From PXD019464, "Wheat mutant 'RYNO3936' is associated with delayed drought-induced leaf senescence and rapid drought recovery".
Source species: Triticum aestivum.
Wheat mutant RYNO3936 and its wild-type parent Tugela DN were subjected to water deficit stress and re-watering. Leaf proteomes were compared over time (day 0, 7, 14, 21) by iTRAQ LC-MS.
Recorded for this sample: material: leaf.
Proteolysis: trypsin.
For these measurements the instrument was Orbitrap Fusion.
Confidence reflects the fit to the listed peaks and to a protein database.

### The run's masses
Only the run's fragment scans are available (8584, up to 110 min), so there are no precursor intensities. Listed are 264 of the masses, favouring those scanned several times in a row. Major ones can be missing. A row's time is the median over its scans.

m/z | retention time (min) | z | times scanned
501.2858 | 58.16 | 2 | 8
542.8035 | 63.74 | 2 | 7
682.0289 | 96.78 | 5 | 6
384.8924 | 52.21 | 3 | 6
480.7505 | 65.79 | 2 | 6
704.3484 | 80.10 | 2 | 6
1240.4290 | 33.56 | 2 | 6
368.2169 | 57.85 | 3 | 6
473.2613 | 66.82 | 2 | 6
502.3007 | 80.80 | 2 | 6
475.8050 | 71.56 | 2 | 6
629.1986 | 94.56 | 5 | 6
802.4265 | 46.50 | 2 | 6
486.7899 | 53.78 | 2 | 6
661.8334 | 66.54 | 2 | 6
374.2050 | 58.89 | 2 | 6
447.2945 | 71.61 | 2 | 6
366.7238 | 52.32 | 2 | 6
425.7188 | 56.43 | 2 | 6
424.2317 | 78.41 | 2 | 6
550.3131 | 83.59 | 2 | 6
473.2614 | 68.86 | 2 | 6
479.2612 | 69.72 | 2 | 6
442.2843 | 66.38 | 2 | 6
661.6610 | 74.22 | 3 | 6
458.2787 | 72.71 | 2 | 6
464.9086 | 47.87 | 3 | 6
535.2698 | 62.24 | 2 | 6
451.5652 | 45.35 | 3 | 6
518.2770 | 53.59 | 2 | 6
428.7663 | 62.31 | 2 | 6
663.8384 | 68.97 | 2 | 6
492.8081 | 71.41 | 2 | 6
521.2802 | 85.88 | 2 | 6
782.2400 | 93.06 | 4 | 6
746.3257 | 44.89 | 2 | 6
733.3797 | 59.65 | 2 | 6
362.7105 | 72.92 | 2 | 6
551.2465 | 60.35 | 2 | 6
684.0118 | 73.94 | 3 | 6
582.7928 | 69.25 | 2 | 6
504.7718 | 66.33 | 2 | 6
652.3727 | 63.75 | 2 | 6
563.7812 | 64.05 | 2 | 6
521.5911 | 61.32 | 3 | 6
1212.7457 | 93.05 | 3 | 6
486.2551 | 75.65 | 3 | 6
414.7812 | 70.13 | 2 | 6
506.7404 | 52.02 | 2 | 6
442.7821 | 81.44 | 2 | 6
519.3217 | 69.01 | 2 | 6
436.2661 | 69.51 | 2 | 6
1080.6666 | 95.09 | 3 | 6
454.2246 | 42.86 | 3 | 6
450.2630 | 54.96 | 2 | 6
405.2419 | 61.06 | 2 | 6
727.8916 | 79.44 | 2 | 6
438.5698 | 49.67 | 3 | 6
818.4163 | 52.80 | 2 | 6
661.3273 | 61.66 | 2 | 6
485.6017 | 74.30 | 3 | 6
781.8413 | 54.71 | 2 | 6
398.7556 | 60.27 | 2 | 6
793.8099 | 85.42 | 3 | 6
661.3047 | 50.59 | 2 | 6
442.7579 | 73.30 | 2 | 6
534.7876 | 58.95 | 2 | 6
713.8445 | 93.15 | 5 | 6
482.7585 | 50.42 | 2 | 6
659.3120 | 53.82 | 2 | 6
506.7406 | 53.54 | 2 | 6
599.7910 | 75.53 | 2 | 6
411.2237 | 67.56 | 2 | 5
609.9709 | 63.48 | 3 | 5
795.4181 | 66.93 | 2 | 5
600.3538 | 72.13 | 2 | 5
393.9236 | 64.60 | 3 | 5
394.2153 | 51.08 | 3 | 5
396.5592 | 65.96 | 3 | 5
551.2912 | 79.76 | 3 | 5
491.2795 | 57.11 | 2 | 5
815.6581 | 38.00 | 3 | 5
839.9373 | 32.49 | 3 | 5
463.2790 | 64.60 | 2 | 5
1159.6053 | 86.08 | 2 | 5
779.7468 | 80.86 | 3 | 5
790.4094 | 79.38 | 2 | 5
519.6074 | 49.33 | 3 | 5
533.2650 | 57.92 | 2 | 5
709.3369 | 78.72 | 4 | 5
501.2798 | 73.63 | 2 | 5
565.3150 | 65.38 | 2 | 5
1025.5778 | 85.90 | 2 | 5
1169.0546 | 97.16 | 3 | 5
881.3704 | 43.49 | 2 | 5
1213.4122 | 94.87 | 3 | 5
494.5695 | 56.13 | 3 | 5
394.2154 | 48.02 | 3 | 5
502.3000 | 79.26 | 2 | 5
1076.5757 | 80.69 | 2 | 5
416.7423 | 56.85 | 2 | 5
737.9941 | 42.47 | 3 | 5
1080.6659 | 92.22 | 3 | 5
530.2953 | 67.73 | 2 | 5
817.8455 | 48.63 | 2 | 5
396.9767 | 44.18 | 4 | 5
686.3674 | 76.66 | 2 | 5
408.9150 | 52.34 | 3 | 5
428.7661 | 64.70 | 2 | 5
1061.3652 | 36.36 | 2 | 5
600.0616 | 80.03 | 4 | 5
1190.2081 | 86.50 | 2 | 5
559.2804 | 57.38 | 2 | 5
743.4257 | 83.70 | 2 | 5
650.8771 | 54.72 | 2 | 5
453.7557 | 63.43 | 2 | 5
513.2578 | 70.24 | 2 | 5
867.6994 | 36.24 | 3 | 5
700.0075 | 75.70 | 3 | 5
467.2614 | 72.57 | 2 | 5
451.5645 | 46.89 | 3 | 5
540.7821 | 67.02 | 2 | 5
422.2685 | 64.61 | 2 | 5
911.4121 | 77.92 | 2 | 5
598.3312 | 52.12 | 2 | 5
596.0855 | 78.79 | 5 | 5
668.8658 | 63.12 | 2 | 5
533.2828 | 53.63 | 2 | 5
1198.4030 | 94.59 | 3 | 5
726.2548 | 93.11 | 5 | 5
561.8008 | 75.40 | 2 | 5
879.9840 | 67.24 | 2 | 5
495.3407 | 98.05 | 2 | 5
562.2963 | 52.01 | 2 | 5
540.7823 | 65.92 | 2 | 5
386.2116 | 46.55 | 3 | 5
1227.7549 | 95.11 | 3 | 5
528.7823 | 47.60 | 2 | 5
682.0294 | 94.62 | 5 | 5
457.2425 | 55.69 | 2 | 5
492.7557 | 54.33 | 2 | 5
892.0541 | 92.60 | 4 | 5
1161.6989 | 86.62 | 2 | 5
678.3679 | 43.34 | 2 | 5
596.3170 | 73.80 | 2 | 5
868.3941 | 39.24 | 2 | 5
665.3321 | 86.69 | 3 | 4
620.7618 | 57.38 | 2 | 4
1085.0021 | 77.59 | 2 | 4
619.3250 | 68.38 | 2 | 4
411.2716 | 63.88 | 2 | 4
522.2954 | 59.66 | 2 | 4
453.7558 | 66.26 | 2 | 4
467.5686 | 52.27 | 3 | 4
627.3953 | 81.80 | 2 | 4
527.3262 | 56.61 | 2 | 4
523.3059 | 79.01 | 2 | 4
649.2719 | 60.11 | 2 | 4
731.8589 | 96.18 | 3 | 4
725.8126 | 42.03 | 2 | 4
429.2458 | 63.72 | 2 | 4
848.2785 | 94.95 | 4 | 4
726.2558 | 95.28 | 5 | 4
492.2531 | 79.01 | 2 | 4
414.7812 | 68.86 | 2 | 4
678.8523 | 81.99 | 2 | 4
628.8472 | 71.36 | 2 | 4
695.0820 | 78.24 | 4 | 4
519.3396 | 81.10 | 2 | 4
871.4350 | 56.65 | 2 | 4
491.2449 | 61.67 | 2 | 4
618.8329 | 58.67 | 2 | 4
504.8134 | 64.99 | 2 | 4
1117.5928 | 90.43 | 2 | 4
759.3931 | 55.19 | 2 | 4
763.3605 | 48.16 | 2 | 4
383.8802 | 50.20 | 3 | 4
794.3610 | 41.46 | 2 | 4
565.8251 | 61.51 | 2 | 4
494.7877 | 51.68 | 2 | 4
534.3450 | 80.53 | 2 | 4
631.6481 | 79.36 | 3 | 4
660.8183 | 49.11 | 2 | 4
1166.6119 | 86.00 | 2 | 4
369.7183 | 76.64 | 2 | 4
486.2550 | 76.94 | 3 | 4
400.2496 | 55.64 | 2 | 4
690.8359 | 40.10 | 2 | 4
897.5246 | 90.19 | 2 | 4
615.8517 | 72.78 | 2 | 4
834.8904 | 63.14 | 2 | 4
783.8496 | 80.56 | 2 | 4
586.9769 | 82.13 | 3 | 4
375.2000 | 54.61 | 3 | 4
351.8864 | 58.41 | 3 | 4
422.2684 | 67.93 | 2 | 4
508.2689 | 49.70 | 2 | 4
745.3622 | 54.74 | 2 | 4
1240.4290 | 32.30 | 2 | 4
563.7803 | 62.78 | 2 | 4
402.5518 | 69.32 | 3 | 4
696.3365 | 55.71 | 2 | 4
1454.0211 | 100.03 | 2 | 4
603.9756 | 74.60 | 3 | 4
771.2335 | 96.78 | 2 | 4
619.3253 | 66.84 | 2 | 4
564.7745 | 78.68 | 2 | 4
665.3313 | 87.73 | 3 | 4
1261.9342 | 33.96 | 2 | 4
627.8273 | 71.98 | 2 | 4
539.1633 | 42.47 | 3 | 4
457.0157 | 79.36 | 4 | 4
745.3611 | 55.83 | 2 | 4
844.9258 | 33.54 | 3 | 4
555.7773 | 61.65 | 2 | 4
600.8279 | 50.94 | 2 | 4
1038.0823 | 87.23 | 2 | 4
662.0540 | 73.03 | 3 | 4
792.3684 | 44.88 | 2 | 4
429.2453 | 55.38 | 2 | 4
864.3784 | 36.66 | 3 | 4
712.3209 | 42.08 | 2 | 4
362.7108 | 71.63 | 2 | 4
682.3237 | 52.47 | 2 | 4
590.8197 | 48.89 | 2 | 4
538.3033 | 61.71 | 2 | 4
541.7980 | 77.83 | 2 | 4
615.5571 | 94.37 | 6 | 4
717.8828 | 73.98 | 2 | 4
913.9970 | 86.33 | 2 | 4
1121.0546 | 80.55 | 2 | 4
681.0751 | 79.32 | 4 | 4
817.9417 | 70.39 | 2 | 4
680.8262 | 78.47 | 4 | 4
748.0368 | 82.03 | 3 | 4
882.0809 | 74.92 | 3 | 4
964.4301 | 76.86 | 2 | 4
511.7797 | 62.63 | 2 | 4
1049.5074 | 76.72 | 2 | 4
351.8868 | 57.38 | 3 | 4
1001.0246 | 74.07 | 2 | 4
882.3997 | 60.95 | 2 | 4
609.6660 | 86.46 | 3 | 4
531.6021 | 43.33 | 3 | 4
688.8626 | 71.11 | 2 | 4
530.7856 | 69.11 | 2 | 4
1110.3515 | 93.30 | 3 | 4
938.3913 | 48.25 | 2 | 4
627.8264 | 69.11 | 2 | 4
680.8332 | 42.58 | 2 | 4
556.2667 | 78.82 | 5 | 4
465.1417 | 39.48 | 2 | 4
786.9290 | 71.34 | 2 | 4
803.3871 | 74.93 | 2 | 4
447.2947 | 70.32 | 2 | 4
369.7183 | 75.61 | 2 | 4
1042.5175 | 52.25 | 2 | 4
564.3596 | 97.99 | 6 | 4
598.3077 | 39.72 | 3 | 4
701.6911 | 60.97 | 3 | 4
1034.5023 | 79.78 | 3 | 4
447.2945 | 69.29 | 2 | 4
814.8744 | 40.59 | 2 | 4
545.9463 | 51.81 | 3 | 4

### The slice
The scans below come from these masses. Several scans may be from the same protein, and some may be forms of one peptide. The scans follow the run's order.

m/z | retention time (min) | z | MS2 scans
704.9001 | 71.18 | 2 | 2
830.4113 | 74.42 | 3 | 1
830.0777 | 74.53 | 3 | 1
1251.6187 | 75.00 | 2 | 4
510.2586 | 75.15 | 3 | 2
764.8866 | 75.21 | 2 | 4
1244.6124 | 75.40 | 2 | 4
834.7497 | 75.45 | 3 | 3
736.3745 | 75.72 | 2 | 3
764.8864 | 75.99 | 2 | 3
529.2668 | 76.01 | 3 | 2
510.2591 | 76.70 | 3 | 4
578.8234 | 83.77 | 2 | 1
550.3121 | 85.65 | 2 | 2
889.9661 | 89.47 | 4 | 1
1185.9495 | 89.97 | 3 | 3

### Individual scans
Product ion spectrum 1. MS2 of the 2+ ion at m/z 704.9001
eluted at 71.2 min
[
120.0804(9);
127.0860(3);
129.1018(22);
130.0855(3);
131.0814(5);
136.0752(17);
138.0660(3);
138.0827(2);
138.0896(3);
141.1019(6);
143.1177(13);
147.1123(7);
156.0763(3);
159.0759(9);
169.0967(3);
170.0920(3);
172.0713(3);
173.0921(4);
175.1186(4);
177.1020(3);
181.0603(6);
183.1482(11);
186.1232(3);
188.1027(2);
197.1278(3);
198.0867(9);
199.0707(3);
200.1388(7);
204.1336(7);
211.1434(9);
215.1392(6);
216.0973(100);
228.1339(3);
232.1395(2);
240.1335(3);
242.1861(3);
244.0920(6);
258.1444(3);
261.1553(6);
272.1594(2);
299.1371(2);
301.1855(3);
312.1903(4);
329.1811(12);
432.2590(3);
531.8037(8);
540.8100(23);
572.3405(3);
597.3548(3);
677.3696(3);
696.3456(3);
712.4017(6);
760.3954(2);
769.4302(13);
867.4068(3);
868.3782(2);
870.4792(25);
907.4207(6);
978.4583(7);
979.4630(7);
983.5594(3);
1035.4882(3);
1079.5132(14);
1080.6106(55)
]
Best match: SQIPLTGPNAVVGR (99%)
Source protein: Superoxide dismutase [Cu-Zn] (SOD1.1, A0A9R1DB05)
Ion assignments:
- 131.0814: int(TG-CO)
- 159.0759: int(TG)
- 175.1186: y1
- 183.1482: int(IP-CO)
- 188.1027: a2
- 197.1278: int(LT-H2O)
- 198.0867: b2-H2O
- 199.0707: b2-NH3
- 211.1434: int(IP)
- 215.1392: int(LT)
- 216.0973: b2
- 232.1395: y2
- 272.1594: int(LTG)
- 301.1855: a3
- 312.1903: int(PLT)
- 329.1811: b3
- 531.8037: y11-H2O++
- 540.8100: y11++
- 597.3548: y12++
- 712.4017: y7
- 769.4302: y8
- 870.4792: y9
- 983.5594: y10
- 1080.6106: y11

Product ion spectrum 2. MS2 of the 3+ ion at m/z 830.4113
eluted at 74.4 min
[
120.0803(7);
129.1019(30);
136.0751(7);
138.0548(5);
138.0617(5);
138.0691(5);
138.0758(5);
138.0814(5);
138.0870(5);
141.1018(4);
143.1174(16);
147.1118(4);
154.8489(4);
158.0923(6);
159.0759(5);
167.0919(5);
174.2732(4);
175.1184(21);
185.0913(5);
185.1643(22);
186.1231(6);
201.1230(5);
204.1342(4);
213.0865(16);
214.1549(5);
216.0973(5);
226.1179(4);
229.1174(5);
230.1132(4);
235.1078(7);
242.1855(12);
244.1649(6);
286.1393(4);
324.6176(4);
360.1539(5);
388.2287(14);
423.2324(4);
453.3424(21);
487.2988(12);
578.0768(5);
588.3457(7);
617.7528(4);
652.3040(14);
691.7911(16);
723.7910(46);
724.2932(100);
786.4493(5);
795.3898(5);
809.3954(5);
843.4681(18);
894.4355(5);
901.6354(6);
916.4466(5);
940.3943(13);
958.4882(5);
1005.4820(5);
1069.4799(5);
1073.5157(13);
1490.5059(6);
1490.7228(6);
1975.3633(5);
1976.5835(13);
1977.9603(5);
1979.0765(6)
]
Best match: GSSQVEGVVTLTQEDDGPTTVNVR picked at isotope +1 (90%)
Source protein: a variant or close relative of Superoxide dismutase [Cu-Zn] (SOD1.1, A0A9R1DB05)
Ion assignments:
- 158.0923: y1-NH3
- 175.1184: y1
- 360.1539: b4
- 388.2287: y3
- 487.2988: y4
- 588.3457: y5
- 786.4493: y7
- 843.4681: y8
- 958.4882: y9
- 1073.5157: y10

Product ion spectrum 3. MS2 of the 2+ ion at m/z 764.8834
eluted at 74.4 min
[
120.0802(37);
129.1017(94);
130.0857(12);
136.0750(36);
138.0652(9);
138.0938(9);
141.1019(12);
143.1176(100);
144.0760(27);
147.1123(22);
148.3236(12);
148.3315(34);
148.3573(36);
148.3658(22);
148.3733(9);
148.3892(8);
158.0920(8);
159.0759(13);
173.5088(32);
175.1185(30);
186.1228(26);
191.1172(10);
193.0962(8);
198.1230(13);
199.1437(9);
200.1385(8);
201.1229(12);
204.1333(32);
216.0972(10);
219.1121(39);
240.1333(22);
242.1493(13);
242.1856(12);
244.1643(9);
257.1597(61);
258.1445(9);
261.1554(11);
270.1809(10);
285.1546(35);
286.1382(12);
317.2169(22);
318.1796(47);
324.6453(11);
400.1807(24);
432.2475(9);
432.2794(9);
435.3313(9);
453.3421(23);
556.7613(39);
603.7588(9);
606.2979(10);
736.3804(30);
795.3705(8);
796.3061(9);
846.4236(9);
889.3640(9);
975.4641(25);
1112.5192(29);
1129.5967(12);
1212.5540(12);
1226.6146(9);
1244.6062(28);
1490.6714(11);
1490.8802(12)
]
Best match: AFVVHELE(+57.02)DDLGK (35%); or AFVVHELED(+57.02)DLGK (30%)
The peaks do not settle the modification site.
Source protein: Superoxide dismutase [Cu-Zn] (SOD1.1, A0A9R1DB05), if the peptide is right
Ion assignments, taking the likeliest candidate:
- 120.0802: imm. F
- 129.1017: y1-H2O
- 130.0857: y1-NH3
- 147.1123: y1
- 186.1228: y2-H2O
- 191.1172: a2
- 204.1333: y2
- 219.1121: b2
- 286.1382: int(DLG)
- 317.2169: y3
- 318.1796: b3
- 432.2475: y4
- 556.7613: y9++
- 606.2979: y10++
- 846.4236: y7
- 975.4641: y8
- 1112.5192: y9
- 1212.5540: b10

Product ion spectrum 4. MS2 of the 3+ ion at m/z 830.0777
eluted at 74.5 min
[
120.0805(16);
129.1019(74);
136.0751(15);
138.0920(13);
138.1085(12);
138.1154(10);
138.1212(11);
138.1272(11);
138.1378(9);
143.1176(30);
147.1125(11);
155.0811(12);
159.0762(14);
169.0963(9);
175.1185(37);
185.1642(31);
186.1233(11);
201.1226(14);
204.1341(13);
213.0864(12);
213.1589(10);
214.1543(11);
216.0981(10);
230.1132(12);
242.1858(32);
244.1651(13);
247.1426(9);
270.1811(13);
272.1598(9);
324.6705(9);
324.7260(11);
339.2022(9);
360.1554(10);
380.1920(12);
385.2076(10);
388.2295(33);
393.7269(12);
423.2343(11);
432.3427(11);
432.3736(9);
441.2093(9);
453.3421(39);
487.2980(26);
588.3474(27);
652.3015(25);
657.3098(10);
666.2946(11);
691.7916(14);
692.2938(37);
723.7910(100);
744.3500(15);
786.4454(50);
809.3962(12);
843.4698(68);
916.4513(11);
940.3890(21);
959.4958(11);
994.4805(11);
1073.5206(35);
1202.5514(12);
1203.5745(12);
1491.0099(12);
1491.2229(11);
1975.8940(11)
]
Best match: GSSQVEGVVTLTQEDDGPTTVNVR (90%)
Source protein: a variant or close relative of Superoxide dismutase [Cu-Zn] (SOD1.1, A0A9R1DB05)
Ion assignments:
- 175.1185: y1
- 385.2076: int(VEGV)
- 388.2295: y3
- 393.7269: y7++
- 441.2093: b5-H2O
- 487.2980: y4
- 588.3474: y5
- 744.3500: b8
- 786.4454: y7
- 843.4698: y8
- 1073.5206: y10

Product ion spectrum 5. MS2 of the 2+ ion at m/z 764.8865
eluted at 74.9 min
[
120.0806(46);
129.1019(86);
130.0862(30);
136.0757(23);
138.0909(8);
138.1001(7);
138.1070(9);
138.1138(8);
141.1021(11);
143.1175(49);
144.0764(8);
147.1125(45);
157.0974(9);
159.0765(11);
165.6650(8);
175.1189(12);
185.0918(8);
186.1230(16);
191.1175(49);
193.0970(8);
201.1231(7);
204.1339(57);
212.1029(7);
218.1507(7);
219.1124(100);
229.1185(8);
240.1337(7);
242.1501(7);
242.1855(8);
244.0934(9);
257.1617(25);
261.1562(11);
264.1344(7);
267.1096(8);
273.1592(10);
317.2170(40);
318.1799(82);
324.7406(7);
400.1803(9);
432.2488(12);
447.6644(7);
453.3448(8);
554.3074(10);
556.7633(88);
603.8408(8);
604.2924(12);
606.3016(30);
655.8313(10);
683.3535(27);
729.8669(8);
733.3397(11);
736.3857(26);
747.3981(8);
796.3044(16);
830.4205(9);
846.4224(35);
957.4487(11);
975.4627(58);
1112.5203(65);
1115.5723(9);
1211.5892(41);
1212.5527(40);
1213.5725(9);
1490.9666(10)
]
Best match: AFVVHELED(+57.02)DLGK (60%); or AFVVHELEDD(+57.02)LGK (10%)
The peaks do not settle the modification site.
Source protein: Superoxide dismutase [Cu-Zn] (SOD1.1, A0A9R1DB05), if the peptide is right
Ion assignments, taking the likeliest candidate:
- 120.0806: imm. F
- 129.1019: y1-H2O
- 130.0862: y1-NH3
- 147.1125: y1
- 186.1230: y2-H2O
- 191.1175: a2
- 201.1231: int(DL-CO)
- 204.1339: y2
- 219.1124: b2
- 229.1185: int(DL)
- 267.1096: int(HE)
- 317.2170: y3
- 318.1799: b3
- 432.2488: y4
- 554.3074: b5
- 556.7633: y9++
- 604.2924: y5
- 606.3016: y10++
- 655.8313: y11++
- 683.3535: b6
- 733.3397: y6
- 846.4224: y7
- 957.4487: y8-H2O
- 975.4627: y8
- 1112.5203: y9
- 1211.5892: y10
- 1212.5527: b10

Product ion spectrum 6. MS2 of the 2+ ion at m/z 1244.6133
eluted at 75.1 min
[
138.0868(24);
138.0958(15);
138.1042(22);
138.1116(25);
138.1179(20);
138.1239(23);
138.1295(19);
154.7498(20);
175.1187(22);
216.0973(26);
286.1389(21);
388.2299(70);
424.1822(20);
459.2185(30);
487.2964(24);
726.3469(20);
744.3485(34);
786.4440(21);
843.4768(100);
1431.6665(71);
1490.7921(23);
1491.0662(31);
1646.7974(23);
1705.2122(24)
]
Same neutral mass as scan 4, in a different charge state. Recurring here: that scan's b8, y1, y3, y4 and y7.
Best match: GSSQVEGVVTLTQEDDGPTTVNVR (90%)
Source protein: a variant or close relative of Superoxide dismutase [Cu-Zn] (SOD1.1, A0A9R1DB05)
Ion assignments:
- 175.1187: y1
- 216.0973: int(SQ)
- 286.1389: int(VEG)
- 388.2299: y3
- 459.2185: b5
- 487.2964: y4
- 726.3469: b8-H2O
- 744.3485: b8
- 786.4440: y7
- 1431.6665: y13

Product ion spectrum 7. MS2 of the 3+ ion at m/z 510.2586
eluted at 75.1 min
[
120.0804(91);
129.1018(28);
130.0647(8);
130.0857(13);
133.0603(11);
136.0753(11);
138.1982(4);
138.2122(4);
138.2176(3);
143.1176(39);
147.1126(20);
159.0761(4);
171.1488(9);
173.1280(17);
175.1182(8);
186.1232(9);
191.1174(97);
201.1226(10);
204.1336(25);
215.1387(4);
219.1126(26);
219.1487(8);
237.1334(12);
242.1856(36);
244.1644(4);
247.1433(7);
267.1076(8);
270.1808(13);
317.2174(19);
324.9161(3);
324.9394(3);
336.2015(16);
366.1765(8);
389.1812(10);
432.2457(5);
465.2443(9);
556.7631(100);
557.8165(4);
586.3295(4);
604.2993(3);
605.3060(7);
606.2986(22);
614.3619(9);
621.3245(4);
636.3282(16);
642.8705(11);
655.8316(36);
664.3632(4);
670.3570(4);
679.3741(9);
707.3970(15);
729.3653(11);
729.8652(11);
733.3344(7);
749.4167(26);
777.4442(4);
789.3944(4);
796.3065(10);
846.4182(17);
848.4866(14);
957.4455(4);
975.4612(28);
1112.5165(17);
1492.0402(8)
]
Best match: AFVVHELED(+57.02)DLGK (60%); or AFVVHELE(+57.02)DDLGK (15%)
The peaks do not settle the modification site.
Source protein: Superoxide dismutase [Cu-Zn] (SOD1.1, A0A9R1DB05), if the peptide is right
Ion assignments, taking the likeliest candidate:
- 120.0804: imm. F
- 129.1018: y1-H2O
- 130.0857: y1-NH3
- 147.1126: y1
- 186.1232: y2-H2O
- 191.1174: a2
- 204.1336: y2
- 219.1126: b2
- 219.1487: int(FV-CO)
- 237.1334: int(VH)
- 247.1433: int(FV)
- 267.1076: int(HE)
- 317.2174: y3
- 336.2015: int(VVH)
- 366.1765: int(VHE)
- 432.2457: y4
- 465.2443: int(VVHE)
- 556.7631: y9++
- 606.2986: y10++
- 655.8316: y11++
- 729.3653: y12++
- 729.8652: y12++ isotope
- 733.3344: y6
- 846.4182: y7
- 957.4455: y8-H2O
- 975.4612: y8
- 1112.5165: y9

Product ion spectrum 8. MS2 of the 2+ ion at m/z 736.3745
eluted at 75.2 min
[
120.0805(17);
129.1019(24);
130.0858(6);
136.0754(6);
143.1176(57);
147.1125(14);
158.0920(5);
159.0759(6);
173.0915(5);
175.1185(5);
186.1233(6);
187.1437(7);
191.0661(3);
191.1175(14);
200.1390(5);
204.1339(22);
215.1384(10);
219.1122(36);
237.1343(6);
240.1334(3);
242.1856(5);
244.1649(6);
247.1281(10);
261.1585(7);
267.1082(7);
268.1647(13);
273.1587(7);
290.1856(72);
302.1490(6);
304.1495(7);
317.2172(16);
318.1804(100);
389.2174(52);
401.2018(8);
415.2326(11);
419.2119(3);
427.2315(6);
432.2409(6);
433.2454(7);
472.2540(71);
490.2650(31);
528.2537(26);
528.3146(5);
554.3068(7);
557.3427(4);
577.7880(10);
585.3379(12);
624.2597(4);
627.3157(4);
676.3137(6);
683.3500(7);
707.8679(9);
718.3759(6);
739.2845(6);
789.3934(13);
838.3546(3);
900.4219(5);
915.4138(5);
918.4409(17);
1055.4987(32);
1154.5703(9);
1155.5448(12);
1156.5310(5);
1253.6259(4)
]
Best match: AFVVHELEDDLGK (99%)
Source protein: Superoxide dismutase [Cu-Zn] (SOD1.1, A0A9R1DB05)
Ion assignments:
- 120.0805: imm. F
- 129.1019: y1-H2O
- 130.0858: y1-NH3
- 147.1125: y1
- 186.1233: y2-H2O
- 191.1175: a2
- 204.1339: y2
- 219.1122: b2
- 237.1343: int(VH)
- 267.1082: int(HE)
- 290.1856: a3
- 317.2172: y3
- 318.1804: b3
- 432.2409: y4
- 528.2537: y9++
- 554.3068: b5
- 577.7880: y10++
- 627.3157: y11++
- 676.3137: y6
- 683.3500: b6
- 789.3934: y7
- 900.4219: y8-H2O
- 918.4409: y8
- 1055.4987: y9
- 1154.5703: y10
- 1253.6259: y11

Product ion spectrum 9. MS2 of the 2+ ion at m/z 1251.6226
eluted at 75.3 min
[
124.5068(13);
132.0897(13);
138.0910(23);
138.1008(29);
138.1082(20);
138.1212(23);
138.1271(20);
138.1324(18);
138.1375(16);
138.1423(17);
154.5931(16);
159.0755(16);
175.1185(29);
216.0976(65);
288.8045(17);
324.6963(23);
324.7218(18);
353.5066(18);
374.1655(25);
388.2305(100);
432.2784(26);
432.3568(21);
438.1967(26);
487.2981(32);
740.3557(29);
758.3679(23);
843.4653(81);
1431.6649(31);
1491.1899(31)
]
Best match: GTSQVEGVVTLTQEDDGPTTVNVR (90%)
Source protein: Superoxide dismutase [Cu-Zn] (SOD1.1, A0A9R1DB05)
Ion assignments:
- 159.0755: b2
- 175.1185: y1
- 216.0976: int(SQ)
- 374.1655: b4
- 388.2305: y3
- 487.2981: y4
- 740.3557: b8-H2O
- 758.3679: b8
- 843.4653: y8
- 1431.6649: y13

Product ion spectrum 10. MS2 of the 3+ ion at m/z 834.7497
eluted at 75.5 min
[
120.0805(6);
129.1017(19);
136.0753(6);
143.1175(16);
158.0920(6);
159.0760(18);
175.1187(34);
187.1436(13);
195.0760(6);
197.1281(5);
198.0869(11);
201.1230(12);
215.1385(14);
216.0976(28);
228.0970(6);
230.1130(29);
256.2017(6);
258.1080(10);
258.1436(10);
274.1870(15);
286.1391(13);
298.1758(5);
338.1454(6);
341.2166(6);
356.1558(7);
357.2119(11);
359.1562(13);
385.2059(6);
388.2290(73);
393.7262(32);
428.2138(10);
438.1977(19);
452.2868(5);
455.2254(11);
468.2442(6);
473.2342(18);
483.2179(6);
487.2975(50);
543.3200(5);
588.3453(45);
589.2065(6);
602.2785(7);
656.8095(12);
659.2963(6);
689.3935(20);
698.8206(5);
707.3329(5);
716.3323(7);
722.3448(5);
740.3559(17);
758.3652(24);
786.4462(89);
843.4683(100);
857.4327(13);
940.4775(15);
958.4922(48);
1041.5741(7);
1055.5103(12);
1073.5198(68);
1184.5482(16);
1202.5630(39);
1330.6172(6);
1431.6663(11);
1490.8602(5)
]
The same neutral mass as scan 9, at another charge and at about the same time. Shared peaks include scan 9's b2, b8, y1, y3, y4, y8 and y13.
Best match: GTSQVEGVVTLTQEDDGPTTVNVR (99%)
Source protein: Superoxide dismutase [Cu-Zn] (SOD1.1, A0A9R1DB05)
Ion assignments:
- 158.0920: y1-NH3
- 159.0760: b2
- 175.1187: y1
- 187.1436: int(TL-CO)
- 197.1281: int(TL-H2O)
- 198.0869: int(SQ-H2O)
- 201.1230: int(VT)
- 215.1385: int(TL)
- 216.0976: int(SQ)
- 228.0970: b3-H2O
- 230.1130: int(TQ)
- 258.1080: int(QE)
- 274.1870: y2
- 286.1391: int(VEG)
- 356.1558: b4-H2O
- 357.2119: int(GVVT)
- 359.1562: int(TQE)
- 385.2059: int(VEGV)
- 388.2290: y3
- 393.7262: y7++
- 455.2254: b5-H2O
- 473.2342: b5
- 487.2975: y4
- 588.3453: y5
- 602.2785: b6
- 656.8095: y12-H2O++
- 659.2963: b7
- 689.3935: y6
- 707.3329: y13-H2O++
- 716.3323: y13++
- 740.3559: b8-H2O
- 758.3652: b8
- 786.4462: y7
- 843.4683: y8
- 857.4327: b9
- 940.4775: b10-H2O
- 1055.5103: y10-H2O
- 1073.5198: y10
- 1184.5482: y11-H2O
- 1202.5630: y11
- 1330.6172: y12
- 1431.6663: y13

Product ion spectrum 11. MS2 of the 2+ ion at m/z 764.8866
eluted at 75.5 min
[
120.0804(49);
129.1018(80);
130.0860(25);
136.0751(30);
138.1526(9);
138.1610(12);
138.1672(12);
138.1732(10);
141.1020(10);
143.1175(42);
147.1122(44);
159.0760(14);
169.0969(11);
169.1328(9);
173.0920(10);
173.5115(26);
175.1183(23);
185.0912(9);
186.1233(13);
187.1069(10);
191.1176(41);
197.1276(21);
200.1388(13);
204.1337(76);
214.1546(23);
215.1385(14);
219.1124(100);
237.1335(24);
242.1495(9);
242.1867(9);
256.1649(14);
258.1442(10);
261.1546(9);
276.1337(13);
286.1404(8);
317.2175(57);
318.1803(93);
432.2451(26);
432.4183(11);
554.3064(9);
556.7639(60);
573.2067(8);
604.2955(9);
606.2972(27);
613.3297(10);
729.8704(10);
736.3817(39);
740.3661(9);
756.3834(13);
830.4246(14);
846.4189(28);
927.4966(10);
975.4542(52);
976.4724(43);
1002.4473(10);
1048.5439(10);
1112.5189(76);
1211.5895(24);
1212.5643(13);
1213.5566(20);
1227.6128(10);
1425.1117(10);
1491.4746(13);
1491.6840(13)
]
Compared with scan 8, this peptide measures about 57.02 Da heavier. The peaks in common include that scan's b2, b3, b5, y1, y2, y3 and y4. Shifted by that mass, divided by the ion's charge: that scan's y7 to 846.4189, y8 to 975.4542, y9 to 1112.5189, y9++ to 556.7639, y10 to 1211.5895.
Best match: AFVVHELED(+57.02)DLGK (65%); or AFVVHELE(+57.02)DDLGK (5%)
The peaks do not settle the modification site.
Source protein: Superoxide dismutase [Cu-Zn] (SOD1.1, A0A9R1DB05), if the peptide is right
Ion assignments, taking the likeliest candidate:
- 120.0804: imm. F
- 129.1018: y1-H2O
- 130.0860: y1-NH3
- 147.1122: y1
- 186.1233: y2-H2O
- 187.1069: y2-NH3
- 191.1176: a2
- 204.1337: y2
- 219.1124: b2
- 237.1335: int(VH)
- 286.1404: int(DLG)
- 317.2175: y3
- 318.1803: b3
- 432.2451: y4
- 554.3064: b5
- 556.7639: y9++
- 604.2955: y5
- 606.2972: y10++
- 846.4189: y7
- 975.4542: y8
- 1112.5189: y9
- 1211.5895: y10

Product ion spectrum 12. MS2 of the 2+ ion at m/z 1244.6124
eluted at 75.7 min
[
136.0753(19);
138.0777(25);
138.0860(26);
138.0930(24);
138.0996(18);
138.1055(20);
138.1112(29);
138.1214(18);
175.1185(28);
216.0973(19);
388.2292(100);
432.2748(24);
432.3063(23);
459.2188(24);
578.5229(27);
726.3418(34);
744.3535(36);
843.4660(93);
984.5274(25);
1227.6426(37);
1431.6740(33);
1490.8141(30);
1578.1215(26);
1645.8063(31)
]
Same neutral mass as scan 4, at another charge. Recurring here: that scan's b8, y1, y3 and y8.
Best match: GSSQVEGVVTLTQEDDGPTTVNVR (90%)
Source protein: a variant or close relative of Superoxide dismutase [Cu-Zn] (SOD1.1, A0A9R1DB05)
Ion assignments:
- 175.1185: y1
- 216.0973: int(SQ)
- 388.2292: y3
- 459.2188: b5
- 726.3418: b8-H2O
- 744.3535: b8
- 843.4660: y8
- 1431.6740: y13
- 1645.8063: y15

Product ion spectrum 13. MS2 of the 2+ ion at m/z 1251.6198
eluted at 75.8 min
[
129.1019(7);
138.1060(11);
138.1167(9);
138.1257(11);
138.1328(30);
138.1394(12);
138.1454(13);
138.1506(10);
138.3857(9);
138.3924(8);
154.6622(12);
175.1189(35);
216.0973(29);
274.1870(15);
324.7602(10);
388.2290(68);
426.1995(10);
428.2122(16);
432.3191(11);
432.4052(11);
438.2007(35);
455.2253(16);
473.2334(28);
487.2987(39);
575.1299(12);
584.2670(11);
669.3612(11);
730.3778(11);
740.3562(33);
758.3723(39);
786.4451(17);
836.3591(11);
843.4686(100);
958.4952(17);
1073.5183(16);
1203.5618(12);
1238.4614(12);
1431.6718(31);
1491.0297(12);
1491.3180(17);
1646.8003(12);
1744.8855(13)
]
The same neutral mass as scan 10, at another charge and at about the same time. The peaks in common include that scan's y1, y2, y3, y4, y7, y8, y10 and y13.
Best match: GTSQVEGVVTLTQEDDGPTTVNVR (90%)
Source protein: Superoxide dismutase [Cu-Zn] (SOD1.1, A0A9R1DB05)
Ion assignments:
- 175.1189: y1
- 216.0973: int(SQ)
- 274.1870: y2
- 388.2290: y3
- 455.2253: b5-H2O
- 473.2334: b5
- 487.2987: y4
- 584.2670: b6-H2O
- 730.3778: a8
- 740.3562: b8-H2O
- 758.3723: b8
- 786.4451: y7
- 843.4686: y8
- 958.4952: b10
- 1073.5183: y10
- 1431.6718: y13
- 1744.8855: y16

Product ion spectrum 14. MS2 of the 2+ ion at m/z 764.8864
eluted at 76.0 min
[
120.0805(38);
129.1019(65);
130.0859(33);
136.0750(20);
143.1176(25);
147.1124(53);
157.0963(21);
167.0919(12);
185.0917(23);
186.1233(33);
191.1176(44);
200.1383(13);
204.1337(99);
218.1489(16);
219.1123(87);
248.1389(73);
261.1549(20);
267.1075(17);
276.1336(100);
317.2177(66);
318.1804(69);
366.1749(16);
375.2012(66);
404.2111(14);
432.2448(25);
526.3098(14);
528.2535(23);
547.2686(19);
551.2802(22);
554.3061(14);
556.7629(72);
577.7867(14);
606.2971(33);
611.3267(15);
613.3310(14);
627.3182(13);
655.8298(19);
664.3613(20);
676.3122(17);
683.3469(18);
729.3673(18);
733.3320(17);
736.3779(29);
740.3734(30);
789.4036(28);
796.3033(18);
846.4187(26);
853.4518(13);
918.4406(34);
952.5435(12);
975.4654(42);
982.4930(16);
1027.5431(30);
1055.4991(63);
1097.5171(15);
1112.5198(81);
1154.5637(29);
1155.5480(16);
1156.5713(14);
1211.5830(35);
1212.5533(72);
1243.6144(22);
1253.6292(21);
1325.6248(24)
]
Best match: AFVVH(+57.02)ELEDDLGK (30%); or AFVVHE(+57.02)LEDDLGK (20%); or AFVVHELE(+57.02)DDLGK (10%)
The peaks do not settle the modification site.
Source protein: Superoxide dismutase [Cu-Zn] (SOD1.1, A0A9R1DB05), if the peptide is right
Ion assignments, taking the likeliest candidate:
- 120.0805: imm. F
- 129.1019: y1-H2O
- 130.0859: y1-NH3
- 147.1124: y1
- 186.1233: y2-H2O
- 191.1176: a2
- 204.1337: y2
- 219.1123: b2
- 317.2177: y3
- 318.1804: b3
- 432.2448: y4
- 547.2686: y5
- 556.7629: y9++
- 606.2971: y10++
- 611.3267: b5
- 655.8298: y11++
- 676.3122: y6
- 729.3673: y12++
- 740.3734: b6
- 789.4036: y7
- 853.4518: b7
- 918.4406: y8
- 982.4930: b8
- 1097.5171: b9
- 1112.5198: y9
- 1211.5830: y10
- 1212.5533: b10
- 1325.6248: b11

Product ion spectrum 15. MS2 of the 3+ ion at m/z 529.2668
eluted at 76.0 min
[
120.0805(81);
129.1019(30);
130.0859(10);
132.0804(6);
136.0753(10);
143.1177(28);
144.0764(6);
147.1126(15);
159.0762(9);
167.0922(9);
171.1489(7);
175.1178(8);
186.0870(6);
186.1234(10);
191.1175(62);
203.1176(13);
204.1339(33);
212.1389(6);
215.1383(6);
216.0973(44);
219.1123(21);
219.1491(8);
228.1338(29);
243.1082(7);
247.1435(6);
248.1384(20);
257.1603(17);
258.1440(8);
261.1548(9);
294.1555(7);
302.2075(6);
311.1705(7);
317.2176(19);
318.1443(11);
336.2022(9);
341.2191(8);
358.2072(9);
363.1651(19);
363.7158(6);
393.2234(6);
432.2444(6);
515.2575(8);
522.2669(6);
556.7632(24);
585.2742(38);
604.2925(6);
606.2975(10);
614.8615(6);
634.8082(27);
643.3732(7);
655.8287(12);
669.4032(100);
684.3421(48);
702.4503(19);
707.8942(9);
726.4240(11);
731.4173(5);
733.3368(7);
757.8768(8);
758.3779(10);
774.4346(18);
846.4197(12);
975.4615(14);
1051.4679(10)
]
Relative to scan 8, this peptide measures about 114.04 Da heavier. Shared peaks include that scan's b2. Moved by the same mass, divided by the ion's charge: that scan's y1 to 261.1548 (y3 here), y9++ to 585.2742 (y11++ here), y11++ to 684.3421 (y13++ here).
Best match: AFVVHELEDDLGKGG (70%)
Source protein: Superoxide dismutase [Cu-Zn] (SOD1.1, A0A9R1DB05), if the peptide is right
Ion assignments:
- 120.0805: imm. F
- 191.1175: a2
- 219.1123: b2
- 261.1548: y3
- 336.2022: int(VVH)
- 585.2742: y11++
- 634.8082: b11++
- 684.3421: y13++
- 757.8768: y14++
- 758.3779: y14++ isotope

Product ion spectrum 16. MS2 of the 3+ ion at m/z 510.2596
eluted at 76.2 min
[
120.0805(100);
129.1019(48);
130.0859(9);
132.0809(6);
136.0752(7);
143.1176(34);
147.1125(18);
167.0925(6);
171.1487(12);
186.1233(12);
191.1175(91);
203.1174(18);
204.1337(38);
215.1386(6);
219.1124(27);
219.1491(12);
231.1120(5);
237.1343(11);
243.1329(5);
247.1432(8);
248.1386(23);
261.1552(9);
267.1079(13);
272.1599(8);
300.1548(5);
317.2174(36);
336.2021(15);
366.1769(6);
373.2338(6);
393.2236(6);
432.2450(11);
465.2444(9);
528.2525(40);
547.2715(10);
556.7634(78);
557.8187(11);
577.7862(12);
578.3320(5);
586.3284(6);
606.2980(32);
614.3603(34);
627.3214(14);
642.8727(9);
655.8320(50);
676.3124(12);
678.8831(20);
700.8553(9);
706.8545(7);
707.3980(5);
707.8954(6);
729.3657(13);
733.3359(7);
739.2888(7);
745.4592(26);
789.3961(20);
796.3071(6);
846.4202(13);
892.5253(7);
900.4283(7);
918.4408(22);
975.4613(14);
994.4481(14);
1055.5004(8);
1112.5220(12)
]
Against scan 8, this peptide measures about 57.02 Da heavier. The peaks in common include that scan's b2, y1, y2, y3, y4, y6, y7 and y8. Shifted by that mass, divided by the ion's charge: scan 8's y9 to 1112.5220, y9++ to 556.7634, y10++ to 606.2980, y11++ to 655.8320.
Best match: AFVVH(+57.02)ELEDDLGK (70%)
Source protein: Superoxide dismutase [Cu-Zn] (SOD1.1, A0A9R1DB05), if the peptide is right
Ion assignments:
- 120.0805: imm. F
- 129.1019: y1-H2O
- 130.0859: y1-NH3
- 147.1125: y1
- 186.1233: y2-H2O
- 191.1175: a2
- 204.1337: y2
- 215.1386: int(EL-CO)
- 219.1124: b2
- 219.1491: int(FV-CO)
- 243.1329: int(EL)
- 247.1432: int(FV)
- 317.2174: y3
- 393.2236: int(VVH(+57.02))
- 432.2450: y4
- 547.2715: y5
- 556.7634: y9++
- 606.2980: y10++
- 655.8320: y11++
- 676.3124: y6
- 729.3657: y12++
- 789.3961: y7
- 900.4283: y8-H2O
- 918.4408: y8
- 1112.5220: y9

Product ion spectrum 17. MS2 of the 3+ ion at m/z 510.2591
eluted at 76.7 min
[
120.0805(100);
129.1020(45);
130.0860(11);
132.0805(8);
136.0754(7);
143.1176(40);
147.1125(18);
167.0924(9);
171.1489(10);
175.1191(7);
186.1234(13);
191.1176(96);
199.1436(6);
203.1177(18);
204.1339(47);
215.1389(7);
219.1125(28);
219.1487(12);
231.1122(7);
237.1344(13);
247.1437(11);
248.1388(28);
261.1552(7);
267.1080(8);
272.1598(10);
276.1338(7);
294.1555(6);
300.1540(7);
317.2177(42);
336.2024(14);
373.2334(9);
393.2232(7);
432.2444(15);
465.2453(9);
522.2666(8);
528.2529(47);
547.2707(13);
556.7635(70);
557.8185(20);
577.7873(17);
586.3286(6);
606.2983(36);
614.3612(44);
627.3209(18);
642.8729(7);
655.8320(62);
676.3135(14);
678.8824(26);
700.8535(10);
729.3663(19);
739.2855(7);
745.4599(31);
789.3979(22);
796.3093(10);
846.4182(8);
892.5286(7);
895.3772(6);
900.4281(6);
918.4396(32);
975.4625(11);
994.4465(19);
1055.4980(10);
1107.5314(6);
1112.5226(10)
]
Best match: AFVVH(+57.02)ELEDDLGK (50%); or (+57.02)-AFVVHELEDDLGK (15%)
The peaks do not settle the modification site.
Source protein: Superoxide dismutase [Cu-Zn] (SOD1.1, A0A9R1DB05), if the peptide is right
Ion assignments, taking the likeliest candidate:
- 120.0805: imm. F
- 129.1020: y1-H2O
- 130.0860: y1-NH3
- 147.1125: y1
- 171.1489: int(VV-CO)
- 186.1234: y2-H2O
- 191.1176: a2
- 199.1436: int(VV)
- 204.1339: y2
- 219.1125: b2
- 219.1487: int(FV-CO)
- 247.1437: int(FV)
- 294.1555: int(VH(+57.02))
- 317.2177: y3
- 393.2232: int(VVH(+57.02))
- 432.2444: y4
- 522.2666: int(VVH(+57.02)E)
- 547.2707: y5
- 556.7635: y9++
- 606.2983: y10++
- 655.8320: y11++
- 676.3135: y6
- 729.3663: y12++
- 789.3979: y7
- 900.4281: y8-H2O
- 918.4396: y8
- 1112.5226: y9

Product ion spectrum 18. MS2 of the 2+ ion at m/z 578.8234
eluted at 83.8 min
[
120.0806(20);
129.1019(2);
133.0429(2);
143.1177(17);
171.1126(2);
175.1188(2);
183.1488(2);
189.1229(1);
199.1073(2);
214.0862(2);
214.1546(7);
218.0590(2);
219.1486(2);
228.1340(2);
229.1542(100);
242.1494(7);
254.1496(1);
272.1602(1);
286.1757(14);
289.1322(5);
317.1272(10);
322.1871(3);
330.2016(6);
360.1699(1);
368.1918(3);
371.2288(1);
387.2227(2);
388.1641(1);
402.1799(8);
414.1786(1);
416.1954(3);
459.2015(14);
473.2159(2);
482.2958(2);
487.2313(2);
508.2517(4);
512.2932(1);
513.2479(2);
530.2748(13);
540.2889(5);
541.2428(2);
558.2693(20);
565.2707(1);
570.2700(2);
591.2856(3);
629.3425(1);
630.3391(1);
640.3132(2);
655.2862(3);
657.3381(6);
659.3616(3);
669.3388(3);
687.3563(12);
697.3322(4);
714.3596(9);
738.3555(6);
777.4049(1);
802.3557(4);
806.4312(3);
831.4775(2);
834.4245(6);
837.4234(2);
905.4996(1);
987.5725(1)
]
Best match: (+57.02)-LAC(+57.02)GVVGLTPL (90%)
Source protein: Superoxide dismutase [Cu-Zn] (SOD1.1, A0A9R1DB05)
Ion assignments:
- 133.0429: imm. C(cam)
- 143.1177: a1
- 171.1126: b1
- 199.1073: int(TP)
- 214.1546: a2
- 218.0590: int(C(+57.02)G)
- 229.1542: y2
- 242.1494: b2
- 254.1496: int(GLT-H2O)
- 272.1602: int(GLT)
- 317.1272: int(C(+57.02)GV)
- 330.2016: y3
- 371.2288: int(VGLT)
- 388.1641: int(AC(+57.02)GV)
- 402.1799: b3
- 416.1954: int(C(+57.02)GVV)
- 459.2015: b4
- 482.2958: y5-H2O
- 530.2748: a5
- 558.2693: b5
- 629.3425: a6
- 657.3381: b6
- 714.3596: b7

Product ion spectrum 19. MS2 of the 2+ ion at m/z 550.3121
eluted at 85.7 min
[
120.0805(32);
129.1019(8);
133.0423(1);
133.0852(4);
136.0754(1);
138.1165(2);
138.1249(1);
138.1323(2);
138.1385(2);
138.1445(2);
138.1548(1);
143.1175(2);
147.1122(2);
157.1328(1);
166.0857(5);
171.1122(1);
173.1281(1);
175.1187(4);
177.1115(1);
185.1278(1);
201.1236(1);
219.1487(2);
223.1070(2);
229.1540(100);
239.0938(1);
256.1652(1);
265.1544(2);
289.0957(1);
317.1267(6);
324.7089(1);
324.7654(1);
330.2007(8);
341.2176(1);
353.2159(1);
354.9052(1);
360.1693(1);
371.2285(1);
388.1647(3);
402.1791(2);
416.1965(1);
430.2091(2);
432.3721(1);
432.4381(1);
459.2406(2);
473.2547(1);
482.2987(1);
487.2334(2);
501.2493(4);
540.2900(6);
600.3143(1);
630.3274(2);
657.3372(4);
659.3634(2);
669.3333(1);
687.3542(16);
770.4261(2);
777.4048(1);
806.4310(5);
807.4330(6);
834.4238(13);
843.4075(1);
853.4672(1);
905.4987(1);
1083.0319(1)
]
Relative to scan 18, this peptide measures about 57.02 Da lighter. Recurring here: scan 18's y2 and y3. Moved by the same mass: that scan's b2 to 185.1278, b4 to 402.1791, b5 to 501.2493, b6 to 600.3143, b7 to 657.3372.
Best match: LAC(+57.02)GVVGLTPL (99%)
Source protein: Superoxide dismutase [Cu-Zn] (SOD1.1, A0A9R1DB05)
Ion assignments:
- 133.0423: imm. C(cam)
- 143.1175: int(GL-CO)
- 157.1328: a2
- 171.1122: int(GL)
- 185.1278: b2
- 229.1540: y2
- 256.1652: int(GVV)
- 289.0957: int(AC(+57.02)G)
- 317.1267: int(C(+57.02)GV)
- 330.2007: y3
- 371.2285: int(VGLT)
- 388.1647: int(AC(+57.02)GV)
- 402.1791: b4
- 416.1965: int(C(+57.02)GVV)
- 473.2547: a5
- 482.2987: y5-H2O
- 501.2493: b5
- 600.3143: b6
- 657.3372: b7
- 770.4261: b8

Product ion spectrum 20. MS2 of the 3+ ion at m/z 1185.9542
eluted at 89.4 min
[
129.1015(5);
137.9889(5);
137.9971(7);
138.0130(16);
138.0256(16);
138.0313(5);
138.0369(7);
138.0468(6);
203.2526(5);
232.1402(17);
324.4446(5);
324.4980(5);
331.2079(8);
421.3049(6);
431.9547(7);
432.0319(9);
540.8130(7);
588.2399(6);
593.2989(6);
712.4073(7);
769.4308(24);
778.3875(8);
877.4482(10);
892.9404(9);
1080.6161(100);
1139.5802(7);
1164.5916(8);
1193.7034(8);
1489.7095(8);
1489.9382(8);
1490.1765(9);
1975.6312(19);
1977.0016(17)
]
Relative to scan 1, the neutral mass is about 2147.06 Da heavier. Shared peaks include that scan's y2, y7, y8, y11 and y11++.
Best match: HAGDLGNIVANAEGVAETTIVDSQIPLTGPNAVVGR (60%)
Source protein: Superoxide dismutase [Cu-Zn] (SOD1.1, A0A9R1DB05), if the peptide is right
Ion assignments:
- 232.1402: y2
- 331.2079: y3
- 540.8130: y11++
- 712.4073: y7
- 769.4308: y8
- 778.3875: b8
- 877.4482: b9
- 1080.6161: y11
- 1193.7034: y12

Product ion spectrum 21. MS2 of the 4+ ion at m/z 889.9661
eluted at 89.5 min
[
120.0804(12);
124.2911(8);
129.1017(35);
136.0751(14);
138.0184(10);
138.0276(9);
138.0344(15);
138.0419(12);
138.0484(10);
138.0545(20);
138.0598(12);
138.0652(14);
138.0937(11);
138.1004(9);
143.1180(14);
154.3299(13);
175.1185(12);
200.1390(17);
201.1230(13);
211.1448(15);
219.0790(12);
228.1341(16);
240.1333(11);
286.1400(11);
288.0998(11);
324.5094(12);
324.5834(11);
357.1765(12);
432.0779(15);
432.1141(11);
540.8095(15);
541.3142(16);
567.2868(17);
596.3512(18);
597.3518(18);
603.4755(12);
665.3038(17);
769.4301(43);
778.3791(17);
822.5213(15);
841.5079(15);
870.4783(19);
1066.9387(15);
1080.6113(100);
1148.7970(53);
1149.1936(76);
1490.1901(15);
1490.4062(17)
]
Best match: HAGDLGNIVANAEGVAETTIVDSQIPLTGPNAVVGR picked at isotope +1 (60%)
Source protein: Superoxide dismutase [Cu-Zn] (SOD1.1, A0A9R1DB05), if the peptide is right
Ion assignments:
- 175.1185: y1
- 228.1341: int(GVA)
- 286.1400: int(GDL)
- 357.1765: int(AGDL)
- 540.8095: y11++
- 541.3142: y11++ isotope
- 567.2868: b12++
- 597.3518: y12++
- 665.3038: b7
- 769.4301: y8
- 778.3791: b8
- 870.4783: y9
- 1080.6113: y11

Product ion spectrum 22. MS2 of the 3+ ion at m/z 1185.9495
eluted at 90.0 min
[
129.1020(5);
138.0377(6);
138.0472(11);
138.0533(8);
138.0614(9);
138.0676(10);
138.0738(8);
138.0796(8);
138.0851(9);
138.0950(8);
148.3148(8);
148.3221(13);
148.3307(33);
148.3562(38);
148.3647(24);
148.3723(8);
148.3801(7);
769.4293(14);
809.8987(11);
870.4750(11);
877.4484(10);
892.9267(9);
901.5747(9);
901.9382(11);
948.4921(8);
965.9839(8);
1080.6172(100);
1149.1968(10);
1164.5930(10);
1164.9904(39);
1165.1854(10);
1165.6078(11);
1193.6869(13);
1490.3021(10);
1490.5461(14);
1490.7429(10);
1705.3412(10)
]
Compared with scan 1, this peptide measures about 2147.04 Da heavier. Shared peaks include that scan's y8, y9 and y11.
Best match: HAGDLGNIVANAEGVAETTIVDSQIPLTGPNAVVGR (60%)
Source protein: Superoxide dismutase [Cu-Zn] (SOD1.1, A0A9R1DB05), if the peptide is right
Ion assignments:
- 769.4293: y8
- 809.8987: b17++
- 870.4750: y9
- 877.4484: b9
- 901.9382: b19-H2O++
- 948.4921: b10
- 1080.6172: y11
- 1193.6869: y12

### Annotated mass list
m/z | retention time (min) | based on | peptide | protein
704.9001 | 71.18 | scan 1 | SQIPLTGPNAVVGR | SOD1.1
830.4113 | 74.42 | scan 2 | GSSQVEGVVTLTQEDDGPTTVNVR picked at isotope +1 | a variant or close relative of SOD1.1
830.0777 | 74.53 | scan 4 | GSSQVEGVVTLTQEDDGPTTVNVR | a variant or close relative of SOD1.1
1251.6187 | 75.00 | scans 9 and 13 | GTSQVEGVVTLTQEDDGPTTVNVR | SOD1.1
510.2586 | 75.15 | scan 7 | AFVVHELED(+57.02)DLGK (uncertain) | SOD1.1, if the peptide is right
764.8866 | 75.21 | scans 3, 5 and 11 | AFVVHELED(+57.02)DLGK (uncertain) | SOD1.1, if the peptide is right
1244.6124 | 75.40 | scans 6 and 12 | GSSQVEGVVTLTQEDDGPTTVNVR | a variant or close relative of SOD1.1
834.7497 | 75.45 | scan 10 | GTSQVEGVVTLTQEDDGPTTVNVR | SOD1.1
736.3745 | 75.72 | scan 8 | AFVVHELEDDLGK | SOD1.1
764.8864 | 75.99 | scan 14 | AFVVH(+57.02)ELEDDLGK (only a guess) | SOD1.1, if the peptide is right
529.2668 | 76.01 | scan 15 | AFVVHELEDDLGKGG (uncertain) | SOD1.1, if the peptide is right
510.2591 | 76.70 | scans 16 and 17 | AFVVH(+57.02)ELEDDLGK (uncertain) | SOD1.1, if the peptide is right
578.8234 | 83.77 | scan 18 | (+57.02)-LAC(+57.02)GVVGLTPL | SOD1.1
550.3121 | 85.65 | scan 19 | LAC(+57.02)GVVGLTPL | SOD1.1
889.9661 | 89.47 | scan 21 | HAGDLGNIVANAEGVAETTIVDSQIPLTGPNAVVGR picked at isotope +1 (uncertain) | SOD1.1, if the peptide is right
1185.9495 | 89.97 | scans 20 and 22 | HAGDLGNIVANAEGVAETTIVDSQIPLTGPNAVVGR (uncertain) | SOD1.1, if the peptide is right

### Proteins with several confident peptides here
- Scans 1, 2, 4, 6, 8, 9, 10, 12, 13, 18 and 19: 5 peptides of Superoxide dismutase [Cu-Zn] (SOD1.1, A0A9R1DB05) or of its close relatives. Scans 3, 5, 7, 11, 14, 15, 16, 17, 20, 21 and 22 may belong here too.